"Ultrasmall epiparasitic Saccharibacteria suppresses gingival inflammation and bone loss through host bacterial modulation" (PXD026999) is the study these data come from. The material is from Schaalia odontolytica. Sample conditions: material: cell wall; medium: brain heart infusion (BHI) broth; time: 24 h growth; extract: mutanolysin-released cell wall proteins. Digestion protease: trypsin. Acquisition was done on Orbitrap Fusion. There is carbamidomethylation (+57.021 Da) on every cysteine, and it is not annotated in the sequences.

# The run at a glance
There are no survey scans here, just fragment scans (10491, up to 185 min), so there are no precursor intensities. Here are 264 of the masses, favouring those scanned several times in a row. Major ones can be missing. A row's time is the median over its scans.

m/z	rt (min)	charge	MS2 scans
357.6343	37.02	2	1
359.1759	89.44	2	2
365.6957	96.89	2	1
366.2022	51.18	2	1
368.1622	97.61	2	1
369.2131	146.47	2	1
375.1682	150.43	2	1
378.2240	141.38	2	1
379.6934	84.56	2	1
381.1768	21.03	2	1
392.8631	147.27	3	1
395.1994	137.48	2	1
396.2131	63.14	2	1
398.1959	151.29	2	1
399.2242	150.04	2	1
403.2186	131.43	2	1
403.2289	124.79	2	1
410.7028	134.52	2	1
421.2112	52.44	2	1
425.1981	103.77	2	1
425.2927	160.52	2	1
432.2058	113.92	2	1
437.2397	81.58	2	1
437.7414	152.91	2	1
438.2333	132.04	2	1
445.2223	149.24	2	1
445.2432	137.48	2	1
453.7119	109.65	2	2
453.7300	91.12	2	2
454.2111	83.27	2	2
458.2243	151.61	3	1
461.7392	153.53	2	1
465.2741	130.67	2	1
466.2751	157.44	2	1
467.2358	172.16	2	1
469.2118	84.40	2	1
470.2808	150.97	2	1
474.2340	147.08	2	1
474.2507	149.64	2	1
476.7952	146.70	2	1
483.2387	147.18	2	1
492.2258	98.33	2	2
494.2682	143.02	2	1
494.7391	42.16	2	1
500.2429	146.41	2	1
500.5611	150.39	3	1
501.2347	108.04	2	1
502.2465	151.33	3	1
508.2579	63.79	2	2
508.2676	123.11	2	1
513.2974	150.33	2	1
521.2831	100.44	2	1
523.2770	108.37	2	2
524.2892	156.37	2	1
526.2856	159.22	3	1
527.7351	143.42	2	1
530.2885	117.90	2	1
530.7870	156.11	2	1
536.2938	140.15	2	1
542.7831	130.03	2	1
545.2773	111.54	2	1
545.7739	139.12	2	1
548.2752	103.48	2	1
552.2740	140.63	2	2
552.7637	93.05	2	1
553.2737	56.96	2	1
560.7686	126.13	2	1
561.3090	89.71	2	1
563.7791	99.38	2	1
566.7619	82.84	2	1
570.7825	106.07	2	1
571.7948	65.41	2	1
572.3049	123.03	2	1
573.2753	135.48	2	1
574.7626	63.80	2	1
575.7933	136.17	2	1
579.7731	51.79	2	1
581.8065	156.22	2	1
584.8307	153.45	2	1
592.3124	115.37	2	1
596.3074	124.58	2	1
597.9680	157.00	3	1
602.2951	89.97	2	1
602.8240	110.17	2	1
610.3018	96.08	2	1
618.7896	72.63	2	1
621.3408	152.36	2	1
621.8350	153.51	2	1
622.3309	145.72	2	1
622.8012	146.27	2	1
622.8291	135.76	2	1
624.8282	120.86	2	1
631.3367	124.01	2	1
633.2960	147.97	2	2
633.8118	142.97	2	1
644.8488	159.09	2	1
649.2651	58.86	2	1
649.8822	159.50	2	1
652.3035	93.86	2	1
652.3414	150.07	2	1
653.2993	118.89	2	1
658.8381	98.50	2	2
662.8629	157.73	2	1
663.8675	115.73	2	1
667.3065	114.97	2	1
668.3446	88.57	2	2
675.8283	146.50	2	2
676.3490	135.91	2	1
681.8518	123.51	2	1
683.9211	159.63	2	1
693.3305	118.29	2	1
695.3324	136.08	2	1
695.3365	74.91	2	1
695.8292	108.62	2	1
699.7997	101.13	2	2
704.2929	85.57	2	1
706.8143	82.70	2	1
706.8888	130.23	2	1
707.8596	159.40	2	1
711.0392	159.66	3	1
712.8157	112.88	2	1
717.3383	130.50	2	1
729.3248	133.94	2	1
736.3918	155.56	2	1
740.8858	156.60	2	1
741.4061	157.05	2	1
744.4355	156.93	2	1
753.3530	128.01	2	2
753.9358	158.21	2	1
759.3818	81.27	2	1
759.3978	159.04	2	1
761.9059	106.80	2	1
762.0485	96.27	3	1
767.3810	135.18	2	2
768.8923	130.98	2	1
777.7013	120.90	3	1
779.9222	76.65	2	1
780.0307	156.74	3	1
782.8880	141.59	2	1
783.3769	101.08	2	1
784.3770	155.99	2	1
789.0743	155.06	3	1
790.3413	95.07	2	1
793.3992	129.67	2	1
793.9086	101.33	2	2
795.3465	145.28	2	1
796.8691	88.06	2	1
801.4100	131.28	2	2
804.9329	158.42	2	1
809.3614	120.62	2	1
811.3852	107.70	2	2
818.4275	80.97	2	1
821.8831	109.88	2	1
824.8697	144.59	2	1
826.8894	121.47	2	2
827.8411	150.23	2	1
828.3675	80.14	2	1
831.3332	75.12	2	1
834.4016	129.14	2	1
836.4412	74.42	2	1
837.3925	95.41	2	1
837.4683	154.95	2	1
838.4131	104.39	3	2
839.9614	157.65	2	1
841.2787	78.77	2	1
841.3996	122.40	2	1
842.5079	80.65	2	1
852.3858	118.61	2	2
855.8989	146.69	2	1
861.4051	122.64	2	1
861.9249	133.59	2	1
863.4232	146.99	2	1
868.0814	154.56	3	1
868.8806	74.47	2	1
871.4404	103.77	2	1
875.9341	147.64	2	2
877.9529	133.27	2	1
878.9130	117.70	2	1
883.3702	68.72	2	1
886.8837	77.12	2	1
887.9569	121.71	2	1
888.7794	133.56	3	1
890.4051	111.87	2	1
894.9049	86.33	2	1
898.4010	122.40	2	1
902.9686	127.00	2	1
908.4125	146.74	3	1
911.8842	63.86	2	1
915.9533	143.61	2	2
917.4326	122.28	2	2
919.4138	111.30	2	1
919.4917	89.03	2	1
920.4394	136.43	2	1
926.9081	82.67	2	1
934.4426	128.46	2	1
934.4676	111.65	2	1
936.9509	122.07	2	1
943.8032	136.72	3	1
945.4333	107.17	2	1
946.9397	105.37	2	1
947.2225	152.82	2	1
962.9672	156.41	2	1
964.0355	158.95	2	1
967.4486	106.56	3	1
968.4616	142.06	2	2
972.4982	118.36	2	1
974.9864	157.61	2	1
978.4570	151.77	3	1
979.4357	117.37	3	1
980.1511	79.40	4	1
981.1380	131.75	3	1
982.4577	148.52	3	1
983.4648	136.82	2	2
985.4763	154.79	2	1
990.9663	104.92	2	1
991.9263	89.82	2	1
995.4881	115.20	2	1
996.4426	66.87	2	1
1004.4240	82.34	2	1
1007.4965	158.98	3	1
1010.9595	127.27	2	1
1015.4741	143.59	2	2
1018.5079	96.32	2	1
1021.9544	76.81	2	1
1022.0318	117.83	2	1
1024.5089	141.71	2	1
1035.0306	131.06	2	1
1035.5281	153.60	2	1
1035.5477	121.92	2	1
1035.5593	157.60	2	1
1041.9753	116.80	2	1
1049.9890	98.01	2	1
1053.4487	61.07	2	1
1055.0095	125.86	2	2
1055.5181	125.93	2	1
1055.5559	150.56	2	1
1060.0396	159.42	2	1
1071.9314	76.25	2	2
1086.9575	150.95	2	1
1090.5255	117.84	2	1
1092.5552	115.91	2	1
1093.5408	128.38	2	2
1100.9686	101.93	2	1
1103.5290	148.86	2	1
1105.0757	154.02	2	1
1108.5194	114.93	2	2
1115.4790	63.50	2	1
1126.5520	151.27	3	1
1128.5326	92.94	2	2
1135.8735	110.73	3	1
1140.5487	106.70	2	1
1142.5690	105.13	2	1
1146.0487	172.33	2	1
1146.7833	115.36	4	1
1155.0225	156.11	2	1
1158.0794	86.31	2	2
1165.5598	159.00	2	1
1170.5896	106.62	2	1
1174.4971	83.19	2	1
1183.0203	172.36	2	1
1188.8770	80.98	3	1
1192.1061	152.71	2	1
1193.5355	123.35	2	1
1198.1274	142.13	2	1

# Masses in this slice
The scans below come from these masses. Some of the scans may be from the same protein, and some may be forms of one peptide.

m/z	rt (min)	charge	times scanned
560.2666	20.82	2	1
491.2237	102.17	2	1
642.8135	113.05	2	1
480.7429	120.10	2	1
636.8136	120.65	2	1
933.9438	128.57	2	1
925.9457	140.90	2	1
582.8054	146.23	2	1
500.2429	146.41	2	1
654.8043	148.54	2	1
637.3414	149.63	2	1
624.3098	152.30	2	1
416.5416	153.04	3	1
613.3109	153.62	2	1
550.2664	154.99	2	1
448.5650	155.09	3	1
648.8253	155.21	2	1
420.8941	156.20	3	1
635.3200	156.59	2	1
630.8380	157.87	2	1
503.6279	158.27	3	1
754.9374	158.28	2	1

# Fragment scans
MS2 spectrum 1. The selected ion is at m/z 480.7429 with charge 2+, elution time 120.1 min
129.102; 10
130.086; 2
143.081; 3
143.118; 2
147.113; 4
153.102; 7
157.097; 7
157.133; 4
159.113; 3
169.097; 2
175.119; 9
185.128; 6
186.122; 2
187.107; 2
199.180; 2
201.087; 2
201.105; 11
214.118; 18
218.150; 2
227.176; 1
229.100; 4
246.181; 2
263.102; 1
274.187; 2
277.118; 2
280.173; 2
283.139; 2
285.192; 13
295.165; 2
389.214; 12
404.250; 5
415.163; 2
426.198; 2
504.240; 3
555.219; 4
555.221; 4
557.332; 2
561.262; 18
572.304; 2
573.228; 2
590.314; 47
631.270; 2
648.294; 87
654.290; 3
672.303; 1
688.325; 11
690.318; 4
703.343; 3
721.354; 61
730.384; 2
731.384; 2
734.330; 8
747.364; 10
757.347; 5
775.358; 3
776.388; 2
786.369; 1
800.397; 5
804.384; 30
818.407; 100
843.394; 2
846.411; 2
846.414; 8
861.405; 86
Potential peptides:
1. AAPMGEGTVK: very strong
Protein: Elongation factor Ts (tsf, A0A0V8RT29)
Annotated peaks:
ion	m/z
y1-H2O	129.102
y1-NH3	130.086
b2	143.081
y1	147.113
y2	246.181
y4	404.250
int. PMGE	415.163
y6-H2O	572.304
y6	590.314
y7-H2O	703.343
y7	721.354
y8-H2O	800.397
y8	818.407

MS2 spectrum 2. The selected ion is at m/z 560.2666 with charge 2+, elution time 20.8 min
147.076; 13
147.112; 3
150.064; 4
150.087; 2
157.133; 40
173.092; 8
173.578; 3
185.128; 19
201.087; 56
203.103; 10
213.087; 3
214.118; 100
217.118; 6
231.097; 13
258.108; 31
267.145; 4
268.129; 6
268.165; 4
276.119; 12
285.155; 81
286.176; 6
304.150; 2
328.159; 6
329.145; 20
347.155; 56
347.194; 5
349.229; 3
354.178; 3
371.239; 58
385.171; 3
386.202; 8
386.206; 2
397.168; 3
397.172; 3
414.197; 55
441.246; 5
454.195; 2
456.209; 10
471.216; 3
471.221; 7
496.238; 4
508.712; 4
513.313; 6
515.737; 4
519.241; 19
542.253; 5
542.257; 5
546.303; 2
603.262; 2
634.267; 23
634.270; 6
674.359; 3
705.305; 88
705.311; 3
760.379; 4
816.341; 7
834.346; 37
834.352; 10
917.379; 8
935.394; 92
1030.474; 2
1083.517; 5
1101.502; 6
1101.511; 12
Potential peptides:
1. ALTEADGDAEK: strong
Protein: Elongation factor Ts (tsf, A0A0V8RT29)
Annotated peaks:
ion	m/z
y1	147.112
a2	157.133
b2	185.128
b3-H2O	268.165
b3	286.176
y3	347.194
y10-H2O^2	515.737
y5	519.241
y6	634.267
y7	705.305
y8-H2O	816.341
y8	834.346
y9-H2O	917.379
y9	935.394
y10-H2O	1030.474

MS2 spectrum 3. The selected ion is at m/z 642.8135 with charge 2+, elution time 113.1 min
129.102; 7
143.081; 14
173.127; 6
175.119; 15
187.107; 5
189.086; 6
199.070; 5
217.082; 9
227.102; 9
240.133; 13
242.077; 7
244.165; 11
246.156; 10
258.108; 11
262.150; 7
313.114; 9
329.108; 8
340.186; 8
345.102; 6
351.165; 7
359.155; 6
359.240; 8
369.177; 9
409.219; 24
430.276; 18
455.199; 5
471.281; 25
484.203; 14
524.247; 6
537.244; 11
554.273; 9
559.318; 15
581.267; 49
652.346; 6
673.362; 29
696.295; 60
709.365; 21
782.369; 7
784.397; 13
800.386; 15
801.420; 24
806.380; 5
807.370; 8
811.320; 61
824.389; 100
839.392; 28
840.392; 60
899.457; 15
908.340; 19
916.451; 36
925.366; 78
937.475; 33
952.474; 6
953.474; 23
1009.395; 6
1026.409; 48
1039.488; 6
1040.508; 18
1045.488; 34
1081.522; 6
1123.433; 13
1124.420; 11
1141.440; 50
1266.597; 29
Potential peptides:
1. [Gln->pyro-Glu]-QKEDQNEALAR: very strong
Protein: Collagen triple helix repeat (20 copies) (APY09_04280, A0A0V8RZW3)
Annotated peaks:
ion	m/z
y1	175.119
b2	240.133
y2	246.156
b3-H2O	351.165
y3	359.240
b3	369.177
y4	430.276
b4	484.203
y5	559.318
y6	673.362
y7-NH3	784.397
y7	801.420
y8	916.451
y9	1045.488

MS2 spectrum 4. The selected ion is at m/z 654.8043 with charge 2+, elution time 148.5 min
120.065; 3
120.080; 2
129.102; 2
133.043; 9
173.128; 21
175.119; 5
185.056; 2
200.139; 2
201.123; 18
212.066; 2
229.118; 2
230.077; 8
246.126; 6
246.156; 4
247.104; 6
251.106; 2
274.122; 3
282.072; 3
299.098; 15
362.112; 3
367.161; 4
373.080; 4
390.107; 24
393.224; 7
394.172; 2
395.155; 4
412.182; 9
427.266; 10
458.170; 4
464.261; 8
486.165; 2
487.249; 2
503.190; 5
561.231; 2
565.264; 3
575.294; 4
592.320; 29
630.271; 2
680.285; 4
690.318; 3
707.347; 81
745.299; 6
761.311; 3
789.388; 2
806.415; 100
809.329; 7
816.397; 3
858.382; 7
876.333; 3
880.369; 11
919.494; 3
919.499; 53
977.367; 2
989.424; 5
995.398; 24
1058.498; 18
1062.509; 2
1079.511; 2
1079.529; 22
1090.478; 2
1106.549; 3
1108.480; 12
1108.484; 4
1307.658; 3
Potential peptides:
1. DNCLVDQAFAR: very strong
Protein: Elongation factor Ts (tsf, A0A0V8RT29)
Annotated peaks:
ion	m/z
Imm-F	120.080
Imm-C(cam)	133.043
y1	175.119
b2-H2O	212.066
b2	230.077
int. CL-CO	246.126
y2	246.156
int. CL	274.122
a3	362.112
b3-NH3	373.080
b3	390.107
y3	393.224
y4	464.261
b4-NH3	486.165
b4	503.190
y5-NH3	575.294
y5	592.320
y6-NH3	690.318
y6	707.347
y7-NH3	789.388
y7	806.415
y8	919.499
y9-NH3	1062.509
y9	1079.529

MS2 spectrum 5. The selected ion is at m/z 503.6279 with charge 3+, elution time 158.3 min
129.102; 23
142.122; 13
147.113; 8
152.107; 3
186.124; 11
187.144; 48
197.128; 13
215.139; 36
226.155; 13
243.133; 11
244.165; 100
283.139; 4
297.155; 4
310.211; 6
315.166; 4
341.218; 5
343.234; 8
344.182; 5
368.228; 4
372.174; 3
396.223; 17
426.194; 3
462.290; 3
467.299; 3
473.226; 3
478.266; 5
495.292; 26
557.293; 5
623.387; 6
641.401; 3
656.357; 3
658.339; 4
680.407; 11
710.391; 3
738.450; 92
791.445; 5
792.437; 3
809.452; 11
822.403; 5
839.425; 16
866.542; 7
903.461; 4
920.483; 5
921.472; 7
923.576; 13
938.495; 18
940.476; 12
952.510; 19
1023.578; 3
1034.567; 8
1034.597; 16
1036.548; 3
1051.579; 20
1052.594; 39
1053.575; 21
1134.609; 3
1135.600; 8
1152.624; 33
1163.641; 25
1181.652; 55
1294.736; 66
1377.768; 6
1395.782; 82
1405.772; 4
Potential peptides:
1. ITLEEGKPANIVPK: very strong
Protein: Elongation factor Ts (tsf, A0A0V8RT29)
Annotated peaks:
ion	m/z
y1-H2O	129.102
y1	147.113
int. GK	186.124
a2	187.144
b2-H2O	197.128
b2	215.139
y2-H2O	226.155
int. LE	243.133
y2	244.165
int. PAN	283.139
int. EGK-H2O	297.155
b3-H2O	310.211
int. EGK	315.166
y3	343.234
int. TLE	344.182
int. LEE	372.174
int. PANI	396.223
y9^2	462.290
int. TLEE	473.226
int. PANIV	495.292
y6	641.401
y7	738.450
y8	866.542
y10-H2O	1034.597
y11-H2O	1163.641
y11	1181.652
y12	1294.736
y13-H2O	1377.768
y13	1395.782

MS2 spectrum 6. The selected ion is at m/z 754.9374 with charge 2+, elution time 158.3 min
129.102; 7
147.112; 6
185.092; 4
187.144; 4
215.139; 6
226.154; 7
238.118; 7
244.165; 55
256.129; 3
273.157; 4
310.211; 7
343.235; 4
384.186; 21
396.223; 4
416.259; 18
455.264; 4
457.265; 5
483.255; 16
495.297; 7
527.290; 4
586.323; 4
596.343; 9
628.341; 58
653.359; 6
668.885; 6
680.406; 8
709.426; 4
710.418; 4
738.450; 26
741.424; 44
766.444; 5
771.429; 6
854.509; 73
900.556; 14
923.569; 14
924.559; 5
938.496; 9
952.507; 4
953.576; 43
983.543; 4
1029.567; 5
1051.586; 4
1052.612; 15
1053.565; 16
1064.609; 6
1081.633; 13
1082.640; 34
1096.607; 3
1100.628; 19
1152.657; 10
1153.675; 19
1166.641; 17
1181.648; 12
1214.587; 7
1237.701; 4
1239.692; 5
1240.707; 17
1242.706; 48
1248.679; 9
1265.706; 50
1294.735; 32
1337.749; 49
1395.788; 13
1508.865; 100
Same neutral mass as scan 5, at another charge and at about the same time. The peaks in common include scan 5's b2, y1, y2, y3, y7, y11, y12 and y13.
Potential peptides:
1. ITLEEGKPANIVPK: very strong
Protein: Elongation factor Ts (tsf, A0A0V8RT29)
Annotated peaks:
ion	m/z
y1-H2O	129.102
y1	147.112
a2	187.144
b2	215.139
y2-H2O	226.154
y2	244.165
b3-H2O	310.211
y3	343.235
int. PANI	396.223
b4	457.265
b10^2	527.290
y7	738.450
b7	771.429
y9	923.569
y10	1052.612
b10	1053.565
b11	1166.641
y11	1181.648
b12-NH3	1248.679
b12	1265.706
y12	1294.735
y13	1395.788
prec	1508.865

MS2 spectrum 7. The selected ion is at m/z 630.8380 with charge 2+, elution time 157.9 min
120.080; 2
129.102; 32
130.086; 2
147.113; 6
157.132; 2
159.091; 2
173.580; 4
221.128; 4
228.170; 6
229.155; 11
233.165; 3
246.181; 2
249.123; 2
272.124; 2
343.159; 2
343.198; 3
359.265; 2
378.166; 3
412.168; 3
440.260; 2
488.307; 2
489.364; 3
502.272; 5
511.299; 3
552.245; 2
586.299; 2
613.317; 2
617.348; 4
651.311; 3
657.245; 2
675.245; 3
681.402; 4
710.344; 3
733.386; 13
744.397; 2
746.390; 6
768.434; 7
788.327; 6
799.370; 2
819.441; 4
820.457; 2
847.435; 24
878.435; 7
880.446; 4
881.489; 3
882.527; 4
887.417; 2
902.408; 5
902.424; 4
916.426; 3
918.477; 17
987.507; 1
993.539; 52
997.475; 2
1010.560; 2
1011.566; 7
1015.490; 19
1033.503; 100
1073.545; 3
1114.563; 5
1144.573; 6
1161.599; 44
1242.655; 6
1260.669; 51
Potential peptides:
1. VKDATEEELVK: very strong
Protein: Small ribosomal subunit protein uS13 (rpsM, A0A0V8S072)
Annotated peaks:
ion	m/z
y1-H2O	129.102
y1-NH3	130.086
y1	147.113
b2	228.170
y2-NH3	229.155
y2	246.181
b3	343.198
y3	359.265
y4	488.307
y5	617.348
y6	746.390
y7	847.435
b8	902.408
y8	918.477
b9-H2O	997.475
b9	1015.490
y9	1033.503
b10	1114.563
y10-NH3	1144.573
y10	1161.599
prec	1260.669

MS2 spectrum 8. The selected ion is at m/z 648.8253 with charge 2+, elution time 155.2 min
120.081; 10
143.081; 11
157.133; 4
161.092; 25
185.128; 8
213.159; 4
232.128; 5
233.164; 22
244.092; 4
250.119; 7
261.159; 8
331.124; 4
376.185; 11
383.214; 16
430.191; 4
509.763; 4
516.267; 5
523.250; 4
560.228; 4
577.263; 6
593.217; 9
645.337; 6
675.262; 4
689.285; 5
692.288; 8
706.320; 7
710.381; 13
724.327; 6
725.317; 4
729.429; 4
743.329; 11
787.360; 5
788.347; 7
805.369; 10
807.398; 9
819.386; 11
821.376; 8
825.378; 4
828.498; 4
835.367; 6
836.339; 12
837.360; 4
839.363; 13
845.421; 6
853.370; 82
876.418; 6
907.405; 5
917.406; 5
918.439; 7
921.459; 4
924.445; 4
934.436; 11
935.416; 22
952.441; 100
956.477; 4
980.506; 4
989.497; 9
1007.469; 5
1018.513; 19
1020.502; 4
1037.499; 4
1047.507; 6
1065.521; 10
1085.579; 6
Potential peptides:
1. FIDFSNEVLAAA: very strong
Protein: Elongation factor Ts (tsf, A0A0V8RT29)
Annotated peaks:
ion	m/z
Imm-F	120.081
y2-H2O	143.081
int. LA-CO	157.133
y2	161.092
int. LA	185.128
int. VL	213.159
y3	232.128
a2	233.164
int. NE	244.092
b2	261.159
int. SNE	331.124
b3	376.185
int. SNEV	430.191
b4	523.250
b6-H2O	706.320
b6	724.327
a7	825.378
b7-H2O	835.367
b7-NH3	836.339
b7	853.370
y9	921.459
a8	924.445
b8-H2O	934.436
b8-NH3	935.416
b8	952.441
b9-H2O	1047.507
b9	1065.521

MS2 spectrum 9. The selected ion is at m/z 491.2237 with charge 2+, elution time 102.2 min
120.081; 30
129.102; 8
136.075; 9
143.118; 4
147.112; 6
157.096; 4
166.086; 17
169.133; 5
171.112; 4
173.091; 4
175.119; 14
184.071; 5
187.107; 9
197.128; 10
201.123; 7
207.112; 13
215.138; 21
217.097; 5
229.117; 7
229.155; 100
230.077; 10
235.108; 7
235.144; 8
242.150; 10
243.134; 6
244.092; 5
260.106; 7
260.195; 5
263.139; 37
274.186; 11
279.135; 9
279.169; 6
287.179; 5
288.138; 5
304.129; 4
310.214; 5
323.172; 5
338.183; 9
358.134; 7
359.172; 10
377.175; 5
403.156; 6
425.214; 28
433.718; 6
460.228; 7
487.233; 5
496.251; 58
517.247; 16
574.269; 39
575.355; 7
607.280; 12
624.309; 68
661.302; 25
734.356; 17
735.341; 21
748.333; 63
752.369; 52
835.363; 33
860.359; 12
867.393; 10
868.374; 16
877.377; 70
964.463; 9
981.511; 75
Potential peptides:
1. NDQQASYR: very strong
Protein: Collagen triple helix repeat (20 copies) (APY09_04280, A0A0V8RZW3)
Annotated peaks:
ion	m/z
Imm-Y	136.075
y1	175.119
b2	230.077
y2	338.183
b3	358.134
y3	425.214
y4	496.251
y5-NH3	607.280
y5	624.309
y6-H2O	734.356
y6-NH3	735.341
y6	752.369
y7	867.393

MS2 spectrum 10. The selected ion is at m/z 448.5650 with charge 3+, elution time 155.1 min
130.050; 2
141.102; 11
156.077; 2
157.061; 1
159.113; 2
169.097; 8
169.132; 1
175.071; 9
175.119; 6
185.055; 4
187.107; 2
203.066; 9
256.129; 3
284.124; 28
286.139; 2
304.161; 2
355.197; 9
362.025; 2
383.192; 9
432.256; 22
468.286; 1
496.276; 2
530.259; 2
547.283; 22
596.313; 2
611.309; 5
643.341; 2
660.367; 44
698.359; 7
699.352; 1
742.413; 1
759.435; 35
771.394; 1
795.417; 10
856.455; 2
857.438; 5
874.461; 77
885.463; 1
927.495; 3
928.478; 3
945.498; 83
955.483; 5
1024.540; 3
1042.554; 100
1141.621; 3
Potential peptides:
1. DSVPADVLDKER: very strong
Protein: Elongation factor Ts (tsf, A0A0V8RT29)
Annotated peaks:
ion	m/z
int. PA-CO	141.102
int. SV-CO	159.113
int. PA	169.097
a2	175.071
y1	175.119
b2-H2O	185.055
int. SV	187.107
b2	203.066
b3-H2O	284.124
int. ADV	286.139
y2	304.161
int. SVPA	355.197
int. VPAD	383.192
y3	432.256
int. PADVL	496.276
y4-NH3	530.259
y4	547.283
y5-NH3	643.341
y5	660.367
y6-NH3	742.413
y6	759.435
y7-H2O	856.455
y7-NH3	857.438
y7	874.461
y8-H2O	927.495
y8-NH3	928.478
y8	945.498
y9-H2O	1024.540
y9	1042.554
y10	1141.621

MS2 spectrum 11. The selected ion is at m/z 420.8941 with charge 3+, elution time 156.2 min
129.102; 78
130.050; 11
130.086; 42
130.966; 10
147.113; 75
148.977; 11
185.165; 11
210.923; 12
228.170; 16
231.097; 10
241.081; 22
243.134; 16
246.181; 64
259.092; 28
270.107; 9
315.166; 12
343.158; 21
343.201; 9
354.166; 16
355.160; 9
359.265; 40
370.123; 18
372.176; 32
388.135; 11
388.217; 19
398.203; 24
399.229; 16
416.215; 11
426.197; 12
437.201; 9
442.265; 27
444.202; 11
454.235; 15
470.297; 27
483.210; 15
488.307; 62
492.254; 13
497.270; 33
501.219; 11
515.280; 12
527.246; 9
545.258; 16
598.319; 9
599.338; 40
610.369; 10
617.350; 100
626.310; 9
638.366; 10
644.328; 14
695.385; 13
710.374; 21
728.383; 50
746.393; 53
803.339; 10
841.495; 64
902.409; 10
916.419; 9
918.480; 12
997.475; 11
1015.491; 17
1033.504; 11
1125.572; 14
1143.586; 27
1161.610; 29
Same neutral mass as scan 7, at another charge, but 2 min earlier. The peaks in common include scan 7's y2, y3, y4, y5, y6, y8, y9 and y10.
Potential peptides:
1. VKDATEEELVK: very strong
Protein: Small ribosomal subunit protein uS13 (rpsM, A0A0V8S072)
Annotated peaks:
ion	m/z
y1-H2O	129.102
y1-NH3	130.086
y1	147.113
b2	228.170
int. TE	231.097
int. EE-H2O	241.081
int. EL	243.134
y2	246.181
int. EE	259.092
int. KDA	315.166
b3	343.201
int. EEL-H2O	354.166
y3	359.265
int. EEE-H2O	370.123
int. EEL	372.176
int. EEE	388.135
int. KDAT	416.215
y4-H2O	470.297
y4	488.307
b5-H2O	497.270
int. EEEL	501.219
b5	515.280
y5-H2O	599.338
y5	617.350
b6-H2O	626.310
b6	644.328
y6-H2O	728.383
y6	746.393
b8	902.409
y8	918.480
b9-H2O	997.475
b9	1015.491
y9	1033.504
y10-H2O	1143.586
y10	1161.610

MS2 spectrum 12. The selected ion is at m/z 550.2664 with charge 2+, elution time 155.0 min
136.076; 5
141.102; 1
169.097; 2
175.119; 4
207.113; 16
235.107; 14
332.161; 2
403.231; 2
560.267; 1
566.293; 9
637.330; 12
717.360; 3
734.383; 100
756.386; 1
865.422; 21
Potential peptides:
1. AYMPAYLDR: very strong
Protein: Elongation factor Ts (tsf, A0A0V8RT29)
Annotated peaks:
ion	m/z
Imm-Y	136.076
int. PA-CO	141.102
int. PA	169.097
y1	175.119
a2	207.113
b2	235.107
int. PAY	332.161
y3	403.231
int. PAYLD	560.267
y4	566.293
y5	637.330
y6-NH3	717.360
y6	734.383
y7	865.422

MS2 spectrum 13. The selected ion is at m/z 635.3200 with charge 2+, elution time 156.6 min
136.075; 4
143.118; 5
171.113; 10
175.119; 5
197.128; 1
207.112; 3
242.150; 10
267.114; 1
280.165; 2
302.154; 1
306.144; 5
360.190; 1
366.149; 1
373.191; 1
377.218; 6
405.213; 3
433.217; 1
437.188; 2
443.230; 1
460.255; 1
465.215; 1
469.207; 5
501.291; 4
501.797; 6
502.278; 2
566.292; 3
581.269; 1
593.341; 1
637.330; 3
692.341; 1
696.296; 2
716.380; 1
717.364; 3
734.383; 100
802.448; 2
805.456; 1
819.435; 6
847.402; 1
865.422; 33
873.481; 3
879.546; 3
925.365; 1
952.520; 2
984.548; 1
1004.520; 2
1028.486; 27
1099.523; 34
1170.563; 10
Compared with scan 12, this peptide measures about 170.11 Da heavier. The peaks in common include scan 12's y1, y4, y5, y6 and y7. Moved by the same mass: that scan's b2 to 405.213 (b4 here).
Potential peptides:
1. VAAYMPAYLDR: very strong
Protein: Elongation factor Ts (tsf, A0A0V8RT29)
Annotated peaks:
ion	m/z
Imm-Y	136.075
a2	143.118
b2	171.113
y1	175.119
b3	242.150
int. AAY	306.144
int. AYM	366.149
a4	377.218
b4	405.213
y7^2	433.217
int. AAYM	437.188
y4	566.292
y5	637.330
y6	734.383
y7	865.422
y8	1028.486
y9	1099.523
y10	1170.563

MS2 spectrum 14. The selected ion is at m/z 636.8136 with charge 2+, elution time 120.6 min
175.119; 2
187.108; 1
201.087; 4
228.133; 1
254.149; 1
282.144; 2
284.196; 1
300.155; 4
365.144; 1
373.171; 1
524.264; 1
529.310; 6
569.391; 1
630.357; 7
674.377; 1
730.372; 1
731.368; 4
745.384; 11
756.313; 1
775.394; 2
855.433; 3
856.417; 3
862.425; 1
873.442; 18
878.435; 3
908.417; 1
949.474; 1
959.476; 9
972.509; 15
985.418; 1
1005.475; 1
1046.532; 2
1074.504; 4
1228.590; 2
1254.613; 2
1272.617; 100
Potential peptides:
1. [Gln->pyro-Glu]-QRTEEETQIR: strong
Protein: Collagen triple helix repeat (20 copies) (APY09_04280, A0A0V8RZW3)
Annotated peaks:
ion	m/z
y1	175.119
b6	756.313
y6	775.394
b8	985.418
y8	1005.475
prec	1272.617

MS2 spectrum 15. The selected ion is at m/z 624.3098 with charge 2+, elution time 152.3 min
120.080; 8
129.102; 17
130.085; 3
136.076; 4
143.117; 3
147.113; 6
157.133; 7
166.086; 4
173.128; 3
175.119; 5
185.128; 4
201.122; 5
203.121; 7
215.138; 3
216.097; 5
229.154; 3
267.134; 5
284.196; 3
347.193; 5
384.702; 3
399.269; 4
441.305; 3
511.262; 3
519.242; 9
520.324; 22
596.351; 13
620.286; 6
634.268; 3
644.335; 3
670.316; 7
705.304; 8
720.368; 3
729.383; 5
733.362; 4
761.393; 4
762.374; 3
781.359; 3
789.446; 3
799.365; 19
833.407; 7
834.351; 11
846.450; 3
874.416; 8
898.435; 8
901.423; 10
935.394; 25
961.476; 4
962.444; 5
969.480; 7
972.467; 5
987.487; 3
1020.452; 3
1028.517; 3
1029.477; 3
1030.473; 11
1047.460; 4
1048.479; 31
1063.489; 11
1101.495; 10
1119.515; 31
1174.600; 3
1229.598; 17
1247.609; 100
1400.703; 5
Against scan 2, the neutral mass is about 128.09 Da heavier. Shared peaks include scan 2's y1, y3, y5, y6, y7, y8 and y9.
Potential peptides:
1. KALTEADGDAEK: very strong
Protein: Elongation factor Ts (tsf, A0A0V8RT29)
Annotated peaks:
ion	m/z
y1-H2O	129.102
y1-NH3	130.085
y1	147.113
y3	347.193
b8-H2O^2	384.702
y5	519.242
y6	634.268
y7	705.304
b7	729.383
y8	834.351
b9	901.423
y9	935.394
b10	972.467
y10-H2O	1030.473
y10	1048.479
b11	1101.495
y11	1119.515
prec	1247.609

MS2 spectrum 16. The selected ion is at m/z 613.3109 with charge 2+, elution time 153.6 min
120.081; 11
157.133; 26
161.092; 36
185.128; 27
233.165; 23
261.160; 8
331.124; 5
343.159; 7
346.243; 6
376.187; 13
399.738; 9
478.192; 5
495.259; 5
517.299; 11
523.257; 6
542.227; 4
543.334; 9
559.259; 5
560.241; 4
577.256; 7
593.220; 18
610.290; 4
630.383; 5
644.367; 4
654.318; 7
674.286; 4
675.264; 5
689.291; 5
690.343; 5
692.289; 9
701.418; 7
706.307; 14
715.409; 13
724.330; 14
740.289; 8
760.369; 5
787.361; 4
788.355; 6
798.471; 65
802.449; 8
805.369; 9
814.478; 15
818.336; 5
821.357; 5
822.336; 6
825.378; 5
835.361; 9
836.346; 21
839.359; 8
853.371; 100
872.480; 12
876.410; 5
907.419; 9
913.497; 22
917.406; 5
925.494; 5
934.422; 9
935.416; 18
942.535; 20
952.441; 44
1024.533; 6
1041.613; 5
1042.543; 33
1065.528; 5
Compared with scan 8, the neutral mass is about 71.03 Da lighter. The peaks in common include that scan's b2, b3, b4, b6, b7, b8, b9 and y2.
Potential peptides:
1. FIDFSNEVLAA: very strong
Protein: Elongation factor Ts (tsf, A0A0V8RT29)
Annotated peaks:
ion	m/z
Imm-F	120.081
int. LA-CO	157.133
y2	161.092
int. LA	185.128
a2	233.165
b2	261.160
int. SNE	331.124
int. NEV	343.159
b3	376.187
int. FSNE	478.192
a4	495.259
b4	523.257
b5	610.290
b6	724.330
a7	825.378
b7-H2O	835.361
b7-NH3	836.346
b7	853.371
b8-H2O	934.422
b8-NH3	935.416
b8	952.441
b9	1065.528

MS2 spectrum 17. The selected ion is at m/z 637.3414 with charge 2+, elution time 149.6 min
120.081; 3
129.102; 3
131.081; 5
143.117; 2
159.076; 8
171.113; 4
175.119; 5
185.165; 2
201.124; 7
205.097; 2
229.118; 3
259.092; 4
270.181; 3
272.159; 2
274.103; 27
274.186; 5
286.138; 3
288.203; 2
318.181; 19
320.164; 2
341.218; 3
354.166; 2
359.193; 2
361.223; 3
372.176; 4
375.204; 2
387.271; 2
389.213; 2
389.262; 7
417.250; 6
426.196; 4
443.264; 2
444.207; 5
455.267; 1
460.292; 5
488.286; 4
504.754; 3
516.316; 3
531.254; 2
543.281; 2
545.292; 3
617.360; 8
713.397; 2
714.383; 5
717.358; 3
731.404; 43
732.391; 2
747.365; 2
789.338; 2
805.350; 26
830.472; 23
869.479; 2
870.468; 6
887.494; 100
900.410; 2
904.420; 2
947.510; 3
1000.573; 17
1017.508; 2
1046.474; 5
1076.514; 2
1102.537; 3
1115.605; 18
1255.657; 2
Potential peptides:
1. SADLGVNTEVIR: very strong
Protein: Collagen triple helix repeat (20 copies) (APY09_04280, A0A0V8RZW3)
Annotated peaks:
ion	m/z
a2	131.081
int. LG-CO	143.117
b2	159.076
int. LG	171.113
y1	175.119
int. DL-CO	201.124
int. DL	229.118
int. LGV	270.181
b3	274.103
int. DLG	286.138
y2	288.203
y3	387.271
b5-H2O	426.196
b5	444.207
y4	516.316
b6	543.281
y5	617.360
y6-H2O	713.397
y6-NH3	714.383
y6	731.404
y7	830.472
y8-H2O	869.479
y8-NH3	870.468
y8	887.494
y9	1000.573
y10	1115.605

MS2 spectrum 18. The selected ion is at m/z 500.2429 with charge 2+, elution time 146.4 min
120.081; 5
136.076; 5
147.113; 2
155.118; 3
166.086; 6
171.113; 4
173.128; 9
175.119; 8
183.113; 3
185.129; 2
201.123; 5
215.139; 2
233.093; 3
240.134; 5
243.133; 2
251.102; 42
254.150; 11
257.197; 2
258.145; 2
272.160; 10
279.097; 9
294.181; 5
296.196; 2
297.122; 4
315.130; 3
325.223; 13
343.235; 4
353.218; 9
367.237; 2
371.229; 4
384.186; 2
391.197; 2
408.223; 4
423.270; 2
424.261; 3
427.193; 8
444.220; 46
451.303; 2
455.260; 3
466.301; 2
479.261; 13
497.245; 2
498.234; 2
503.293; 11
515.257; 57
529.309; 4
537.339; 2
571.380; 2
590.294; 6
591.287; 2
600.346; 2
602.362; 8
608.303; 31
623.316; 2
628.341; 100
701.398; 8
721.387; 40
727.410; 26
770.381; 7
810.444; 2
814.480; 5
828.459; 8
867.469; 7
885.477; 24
Potential peptides:
1. DYIEANFK: strong
Protein: Small ribosomal subunit protein uS13 (rpsM, A0A0V8S072)
Annotated peaks:
ion	m/z
Imm-F	120.081
Imm-Y	136.076
y1	147.113
y4^2	240.134
a2	251.102
b2	279.097
y2	294.181
int. EAN	315.130
y3-NH3	391.197
y3	408.223
y4	479.261
y5-H2O	590.294
y5	608.303
y6	721.387

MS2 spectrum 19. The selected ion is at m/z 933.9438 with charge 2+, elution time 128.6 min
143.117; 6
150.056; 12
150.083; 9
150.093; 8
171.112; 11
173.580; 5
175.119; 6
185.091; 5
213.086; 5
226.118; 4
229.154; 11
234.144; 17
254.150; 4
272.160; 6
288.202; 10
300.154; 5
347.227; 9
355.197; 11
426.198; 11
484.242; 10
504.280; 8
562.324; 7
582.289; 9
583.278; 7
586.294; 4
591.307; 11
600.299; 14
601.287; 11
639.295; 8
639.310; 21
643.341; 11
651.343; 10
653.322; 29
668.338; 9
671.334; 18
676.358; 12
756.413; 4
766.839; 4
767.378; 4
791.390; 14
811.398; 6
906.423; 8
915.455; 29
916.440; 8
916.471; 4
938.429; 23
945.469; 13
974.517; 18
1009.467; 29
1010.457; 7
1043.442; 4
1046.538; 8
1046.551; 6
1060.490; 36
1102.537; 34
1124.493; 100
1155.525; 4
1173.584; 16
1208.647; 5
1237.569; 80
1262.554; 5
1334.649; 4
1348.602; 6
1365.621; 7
Potential peptides:
1. GLTTEQLDAM[Oxidation]DNSQLSK: very strong
Protein: Large ribosomal subunit protein uL29 (rpmC, A0A0V8RY59)
Annotated peaks:
ion	m/z
a2	143.117
b2	171.112
y2	234.144
b3-H2O	254.150
b3	272.160
int. LDA	300.154
y3	347.227
b4-H2O	355.197
b5-H2O	484.242
y5	562.324
y6	676.358
y7	791.390
y8	938.429
y9	1009.467
y10-CH4SO	1060.490
y10	1124.493
y11	1237.569
y12-NH3	1348.602
y12	1365.621

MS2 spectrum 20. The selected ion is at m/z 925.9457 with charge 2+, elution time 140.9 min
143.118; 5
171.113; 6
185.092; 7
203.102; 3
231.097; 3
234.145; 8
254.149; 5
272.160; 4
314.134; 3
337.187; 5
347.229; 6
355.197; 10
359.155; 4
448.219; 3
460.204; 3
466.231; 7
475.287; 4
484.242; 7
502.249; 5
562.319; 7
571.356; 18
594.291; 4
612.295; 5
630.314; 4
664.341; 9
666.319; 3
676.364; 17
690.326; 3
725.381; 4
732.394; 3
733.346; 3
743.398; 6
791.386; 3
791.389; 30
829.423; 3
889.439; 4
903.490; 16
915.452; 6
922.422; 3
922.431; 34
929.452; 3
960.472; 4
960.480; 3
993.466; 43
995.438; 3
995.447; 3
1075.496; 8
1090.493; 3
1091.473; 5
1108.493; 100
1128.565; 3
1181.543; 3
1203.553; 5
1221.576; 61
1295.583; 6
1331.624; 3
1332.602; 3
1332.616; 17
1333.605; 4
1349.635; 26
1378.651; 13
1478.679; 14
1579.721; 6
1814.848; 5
Compared with scan 19, this peptide measures about 16.00 Da lighter. Shared peaks include that scan's b2, b3, y2, y3, y5, y6 and y7. Shifted by that mass: that scan's y8 to 922.431, y9 to 993.466, y10 to 1108.493, y11 to 1221.576, y12 to 1349.635.
Potential peptides:
1. GLTTEQLDAMDNSQLSK: very strong
Protein: Large ribosomal subunit protein uL29 (rpmC, A0A0V8RY59)
Annotated peaks:
ion	m/z
a2	143.118
b2	171.113
int. TT-H2O	185.092
int. TT	203.102
int. TE	231.097
y2	234.145
b3-H2O	254.149
b3	272.160
y3	347.229
b4-H2O	355.197
int. TEQ	359.155
int. TTEQ	460.204
y4	475.287
b5-H2O	484.242
b5	502.249
y5	562.319
b6-H2O	612.295
b6	630.314
y12-H2O^2	666.319
y6	676.364
b7-H2O	725.381
b7	743.398
y7	791.389
y8	922.431
b9	929.452
y9	993.466
y10-H2O	1090.493
y10-NH3	1091.473
y10	1108.493
y11	1221.576
y12-H2O	1331.624
y12-NH3	1332.616
y12	1349.635
y13	1478.679
y14	1579.721

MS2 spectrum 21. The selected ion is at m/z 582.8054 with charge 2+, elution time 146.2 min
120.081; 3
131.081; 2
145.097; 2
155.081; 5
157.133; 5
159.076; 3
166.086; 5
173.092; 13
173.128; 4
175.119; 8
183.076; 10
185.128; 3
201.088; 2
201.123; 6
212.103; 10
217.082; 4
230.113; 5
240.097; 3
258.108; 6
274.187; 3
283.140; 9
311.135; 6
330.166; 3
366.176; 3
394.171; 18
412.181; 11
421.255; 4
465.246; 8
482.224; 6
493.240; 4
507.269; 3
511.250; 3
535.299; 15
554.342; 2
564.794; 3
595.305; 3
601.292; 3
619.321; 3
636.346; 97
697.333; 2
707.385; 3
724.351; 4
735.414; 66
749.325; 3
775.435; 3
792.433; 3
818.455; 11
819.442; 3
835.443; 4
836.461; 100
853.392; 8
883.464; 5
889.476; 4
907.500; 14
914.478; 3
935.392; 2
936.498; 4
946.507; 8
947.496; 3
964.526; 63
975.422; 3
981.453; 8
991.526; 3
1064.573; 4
Potential peptides:
1. EAGATVTNFVR: very strong
Protein: Elongation factor Ts (tsf, A0A0V8RT29)
Annotated peaks:
ion	m/z
Imm-F	120.081
a2	173.092
int. TV-CO	173.128
y1	175.119
b2-H2O	183.076
b2	201.088
int. TV	201.123
a3	230.113
b3-H2O	240.097
b3	258.108
y2	274.187
b4-H2O	311.135
b5-H2O	412.181
y3	421.255
b6-H2O	511.250
y4	535.299
y5-NH3	619.321
y5	636.346
y6	735.414
y7-H2O	818.455
y7-NH3	819.442
y7	836.461
y8	907.500
y9-H2O	946.507
y9-NH3	947.496
y9	964.526

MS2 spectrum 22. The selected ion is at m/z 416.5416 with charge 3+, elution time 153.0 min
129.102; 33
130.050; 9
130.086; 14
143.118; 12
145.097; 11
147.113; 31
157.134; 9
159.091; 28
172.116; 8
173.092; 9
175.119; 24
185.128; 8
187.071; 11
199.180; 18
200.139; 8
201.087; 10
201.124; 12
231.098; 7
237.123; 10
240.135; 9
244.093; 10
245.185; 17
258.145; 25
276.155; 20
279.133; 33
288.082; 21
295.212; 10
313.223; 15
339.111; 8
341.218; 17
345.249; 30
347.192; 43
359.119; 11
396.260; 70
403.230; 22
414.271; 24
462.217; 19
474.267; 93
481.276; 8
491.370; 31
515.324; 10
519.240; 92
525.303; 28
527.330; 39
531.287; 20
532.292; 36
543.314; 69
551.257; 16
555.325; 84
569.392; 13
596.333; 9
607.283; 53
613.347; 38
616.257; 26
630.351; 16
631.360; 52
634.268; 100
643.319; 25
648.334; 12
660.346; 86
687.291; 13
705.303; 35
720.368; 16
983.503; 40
The same neutral mass as scan 15, in a different charge state. The peaks in common include that scan's y1, y3, y5, y6 and y7.
Potential peptides:
1. KALTEADGDAEK: very strong
Protein: Elongation factor Ts (tsf, A0A0V8RT29)
Annotated peaks:
ion	m/z
y1-H2O	129.102
y1-NH3	130.086
y1	147.113
b2	200.139
int. ADG	244.093
y2-H2O	258.145
y2	276.155
int. DGD	288.082
b3-H2O	295.212
b3	313.223
y3	347.192
int. ADGD	359.119
b4-H2O	396.260
b4	414.271
y4	462.217
y5	519.240
b5-H2O	525.303
b5	543.314
b11^2	551.257
y6-H2O	616.257
y6	634.268
y7-H2O	687.291
y7	705.303

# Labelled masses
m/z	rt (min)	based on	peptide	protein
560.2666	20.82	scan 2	ALTEADGDAEK	tsf
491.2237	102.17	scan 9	NDQQASYR	Collagen triple helix repeat (20 copies) (A0A0V8RZW3)
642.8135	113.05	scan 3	[Gln->pyro-Glu]-QKEDQNEALAR	Collagen triple helix repeat (20 copies) (A0A0V8RZW3)
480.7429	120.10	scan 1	AAPMGEGTVK	tsf
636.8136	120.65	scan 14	[Gln->pyro-Glu]-QRTEEETQIR	Collagen triple helix repeat (20 copies) (A0A0V8RZW3)
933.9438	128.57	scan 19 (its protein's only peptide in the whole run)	GLTTEQLDAM[Oxidation]DNSQLSK	rpmC (rests on one peptide)
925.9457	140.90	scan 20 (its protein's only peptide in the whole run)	GLTTEQLDAMDNSQLSK	rpmC (rests on one peptide)
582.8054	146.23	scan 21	EAGATVTNFVR	tsf
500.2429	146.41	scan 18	DYIEANFK	rpsM
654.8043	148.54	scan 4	DNCLVDQAFAR	tsf
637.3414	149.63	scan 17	SADLGVNTEVIR	Collagen triple helix repeat (20 copies) (A0A0V8RZW3)
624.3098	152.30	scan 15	KALTEADGDAEK	tsf
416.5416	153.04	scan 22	KALTEADGDAEK	tsf
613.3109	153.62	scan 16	FIDFSNEVLAA	tsf
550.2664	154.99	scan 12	AYMPAYLDR	tsf
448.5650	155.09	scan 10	DSVPADVLDKER	tsf
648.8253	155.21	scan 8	FIDFSNEVLAAA	tsf
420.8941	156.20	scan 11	VKDATEEELVK	rpsM
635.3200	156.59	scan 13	VAAYMPAYLDR	tsf
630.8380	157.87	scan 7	VKDATEEELVK	rpsM
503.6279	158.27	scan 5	ITLEEGKPANIVPK	tsf
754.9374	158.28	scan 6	ITLEEGKPANIVPK	tsf

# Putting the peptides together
- Scans 1, 2, 4, 5, 6, 8, 10, 12, 13, 15, 16, 21 and 22: 11 peptides of Elongation factor Ts (tsf, A0A0V8RT29). These scans cover residues 25-36, 89-100, 113-122, 185-207, 213-226, 238-248 and 260-270 of its 275 residues.
- Scans 3, 9, 14 and 17: 4 peptides of Collagen triple helix repeat (20 copies) (APY09_04280, A0A0V8RZW3). These scans cover residues 2-13, 291-301, 336-345 and 368-375 of its 444 residues.
- Scans 7, 11 and 18: 2 peptides of Small ribosomal subunit protein uS13 (rpsM, A0A0V8S072). These scans cover residues 45-55 and 58-65 of its 124 residues.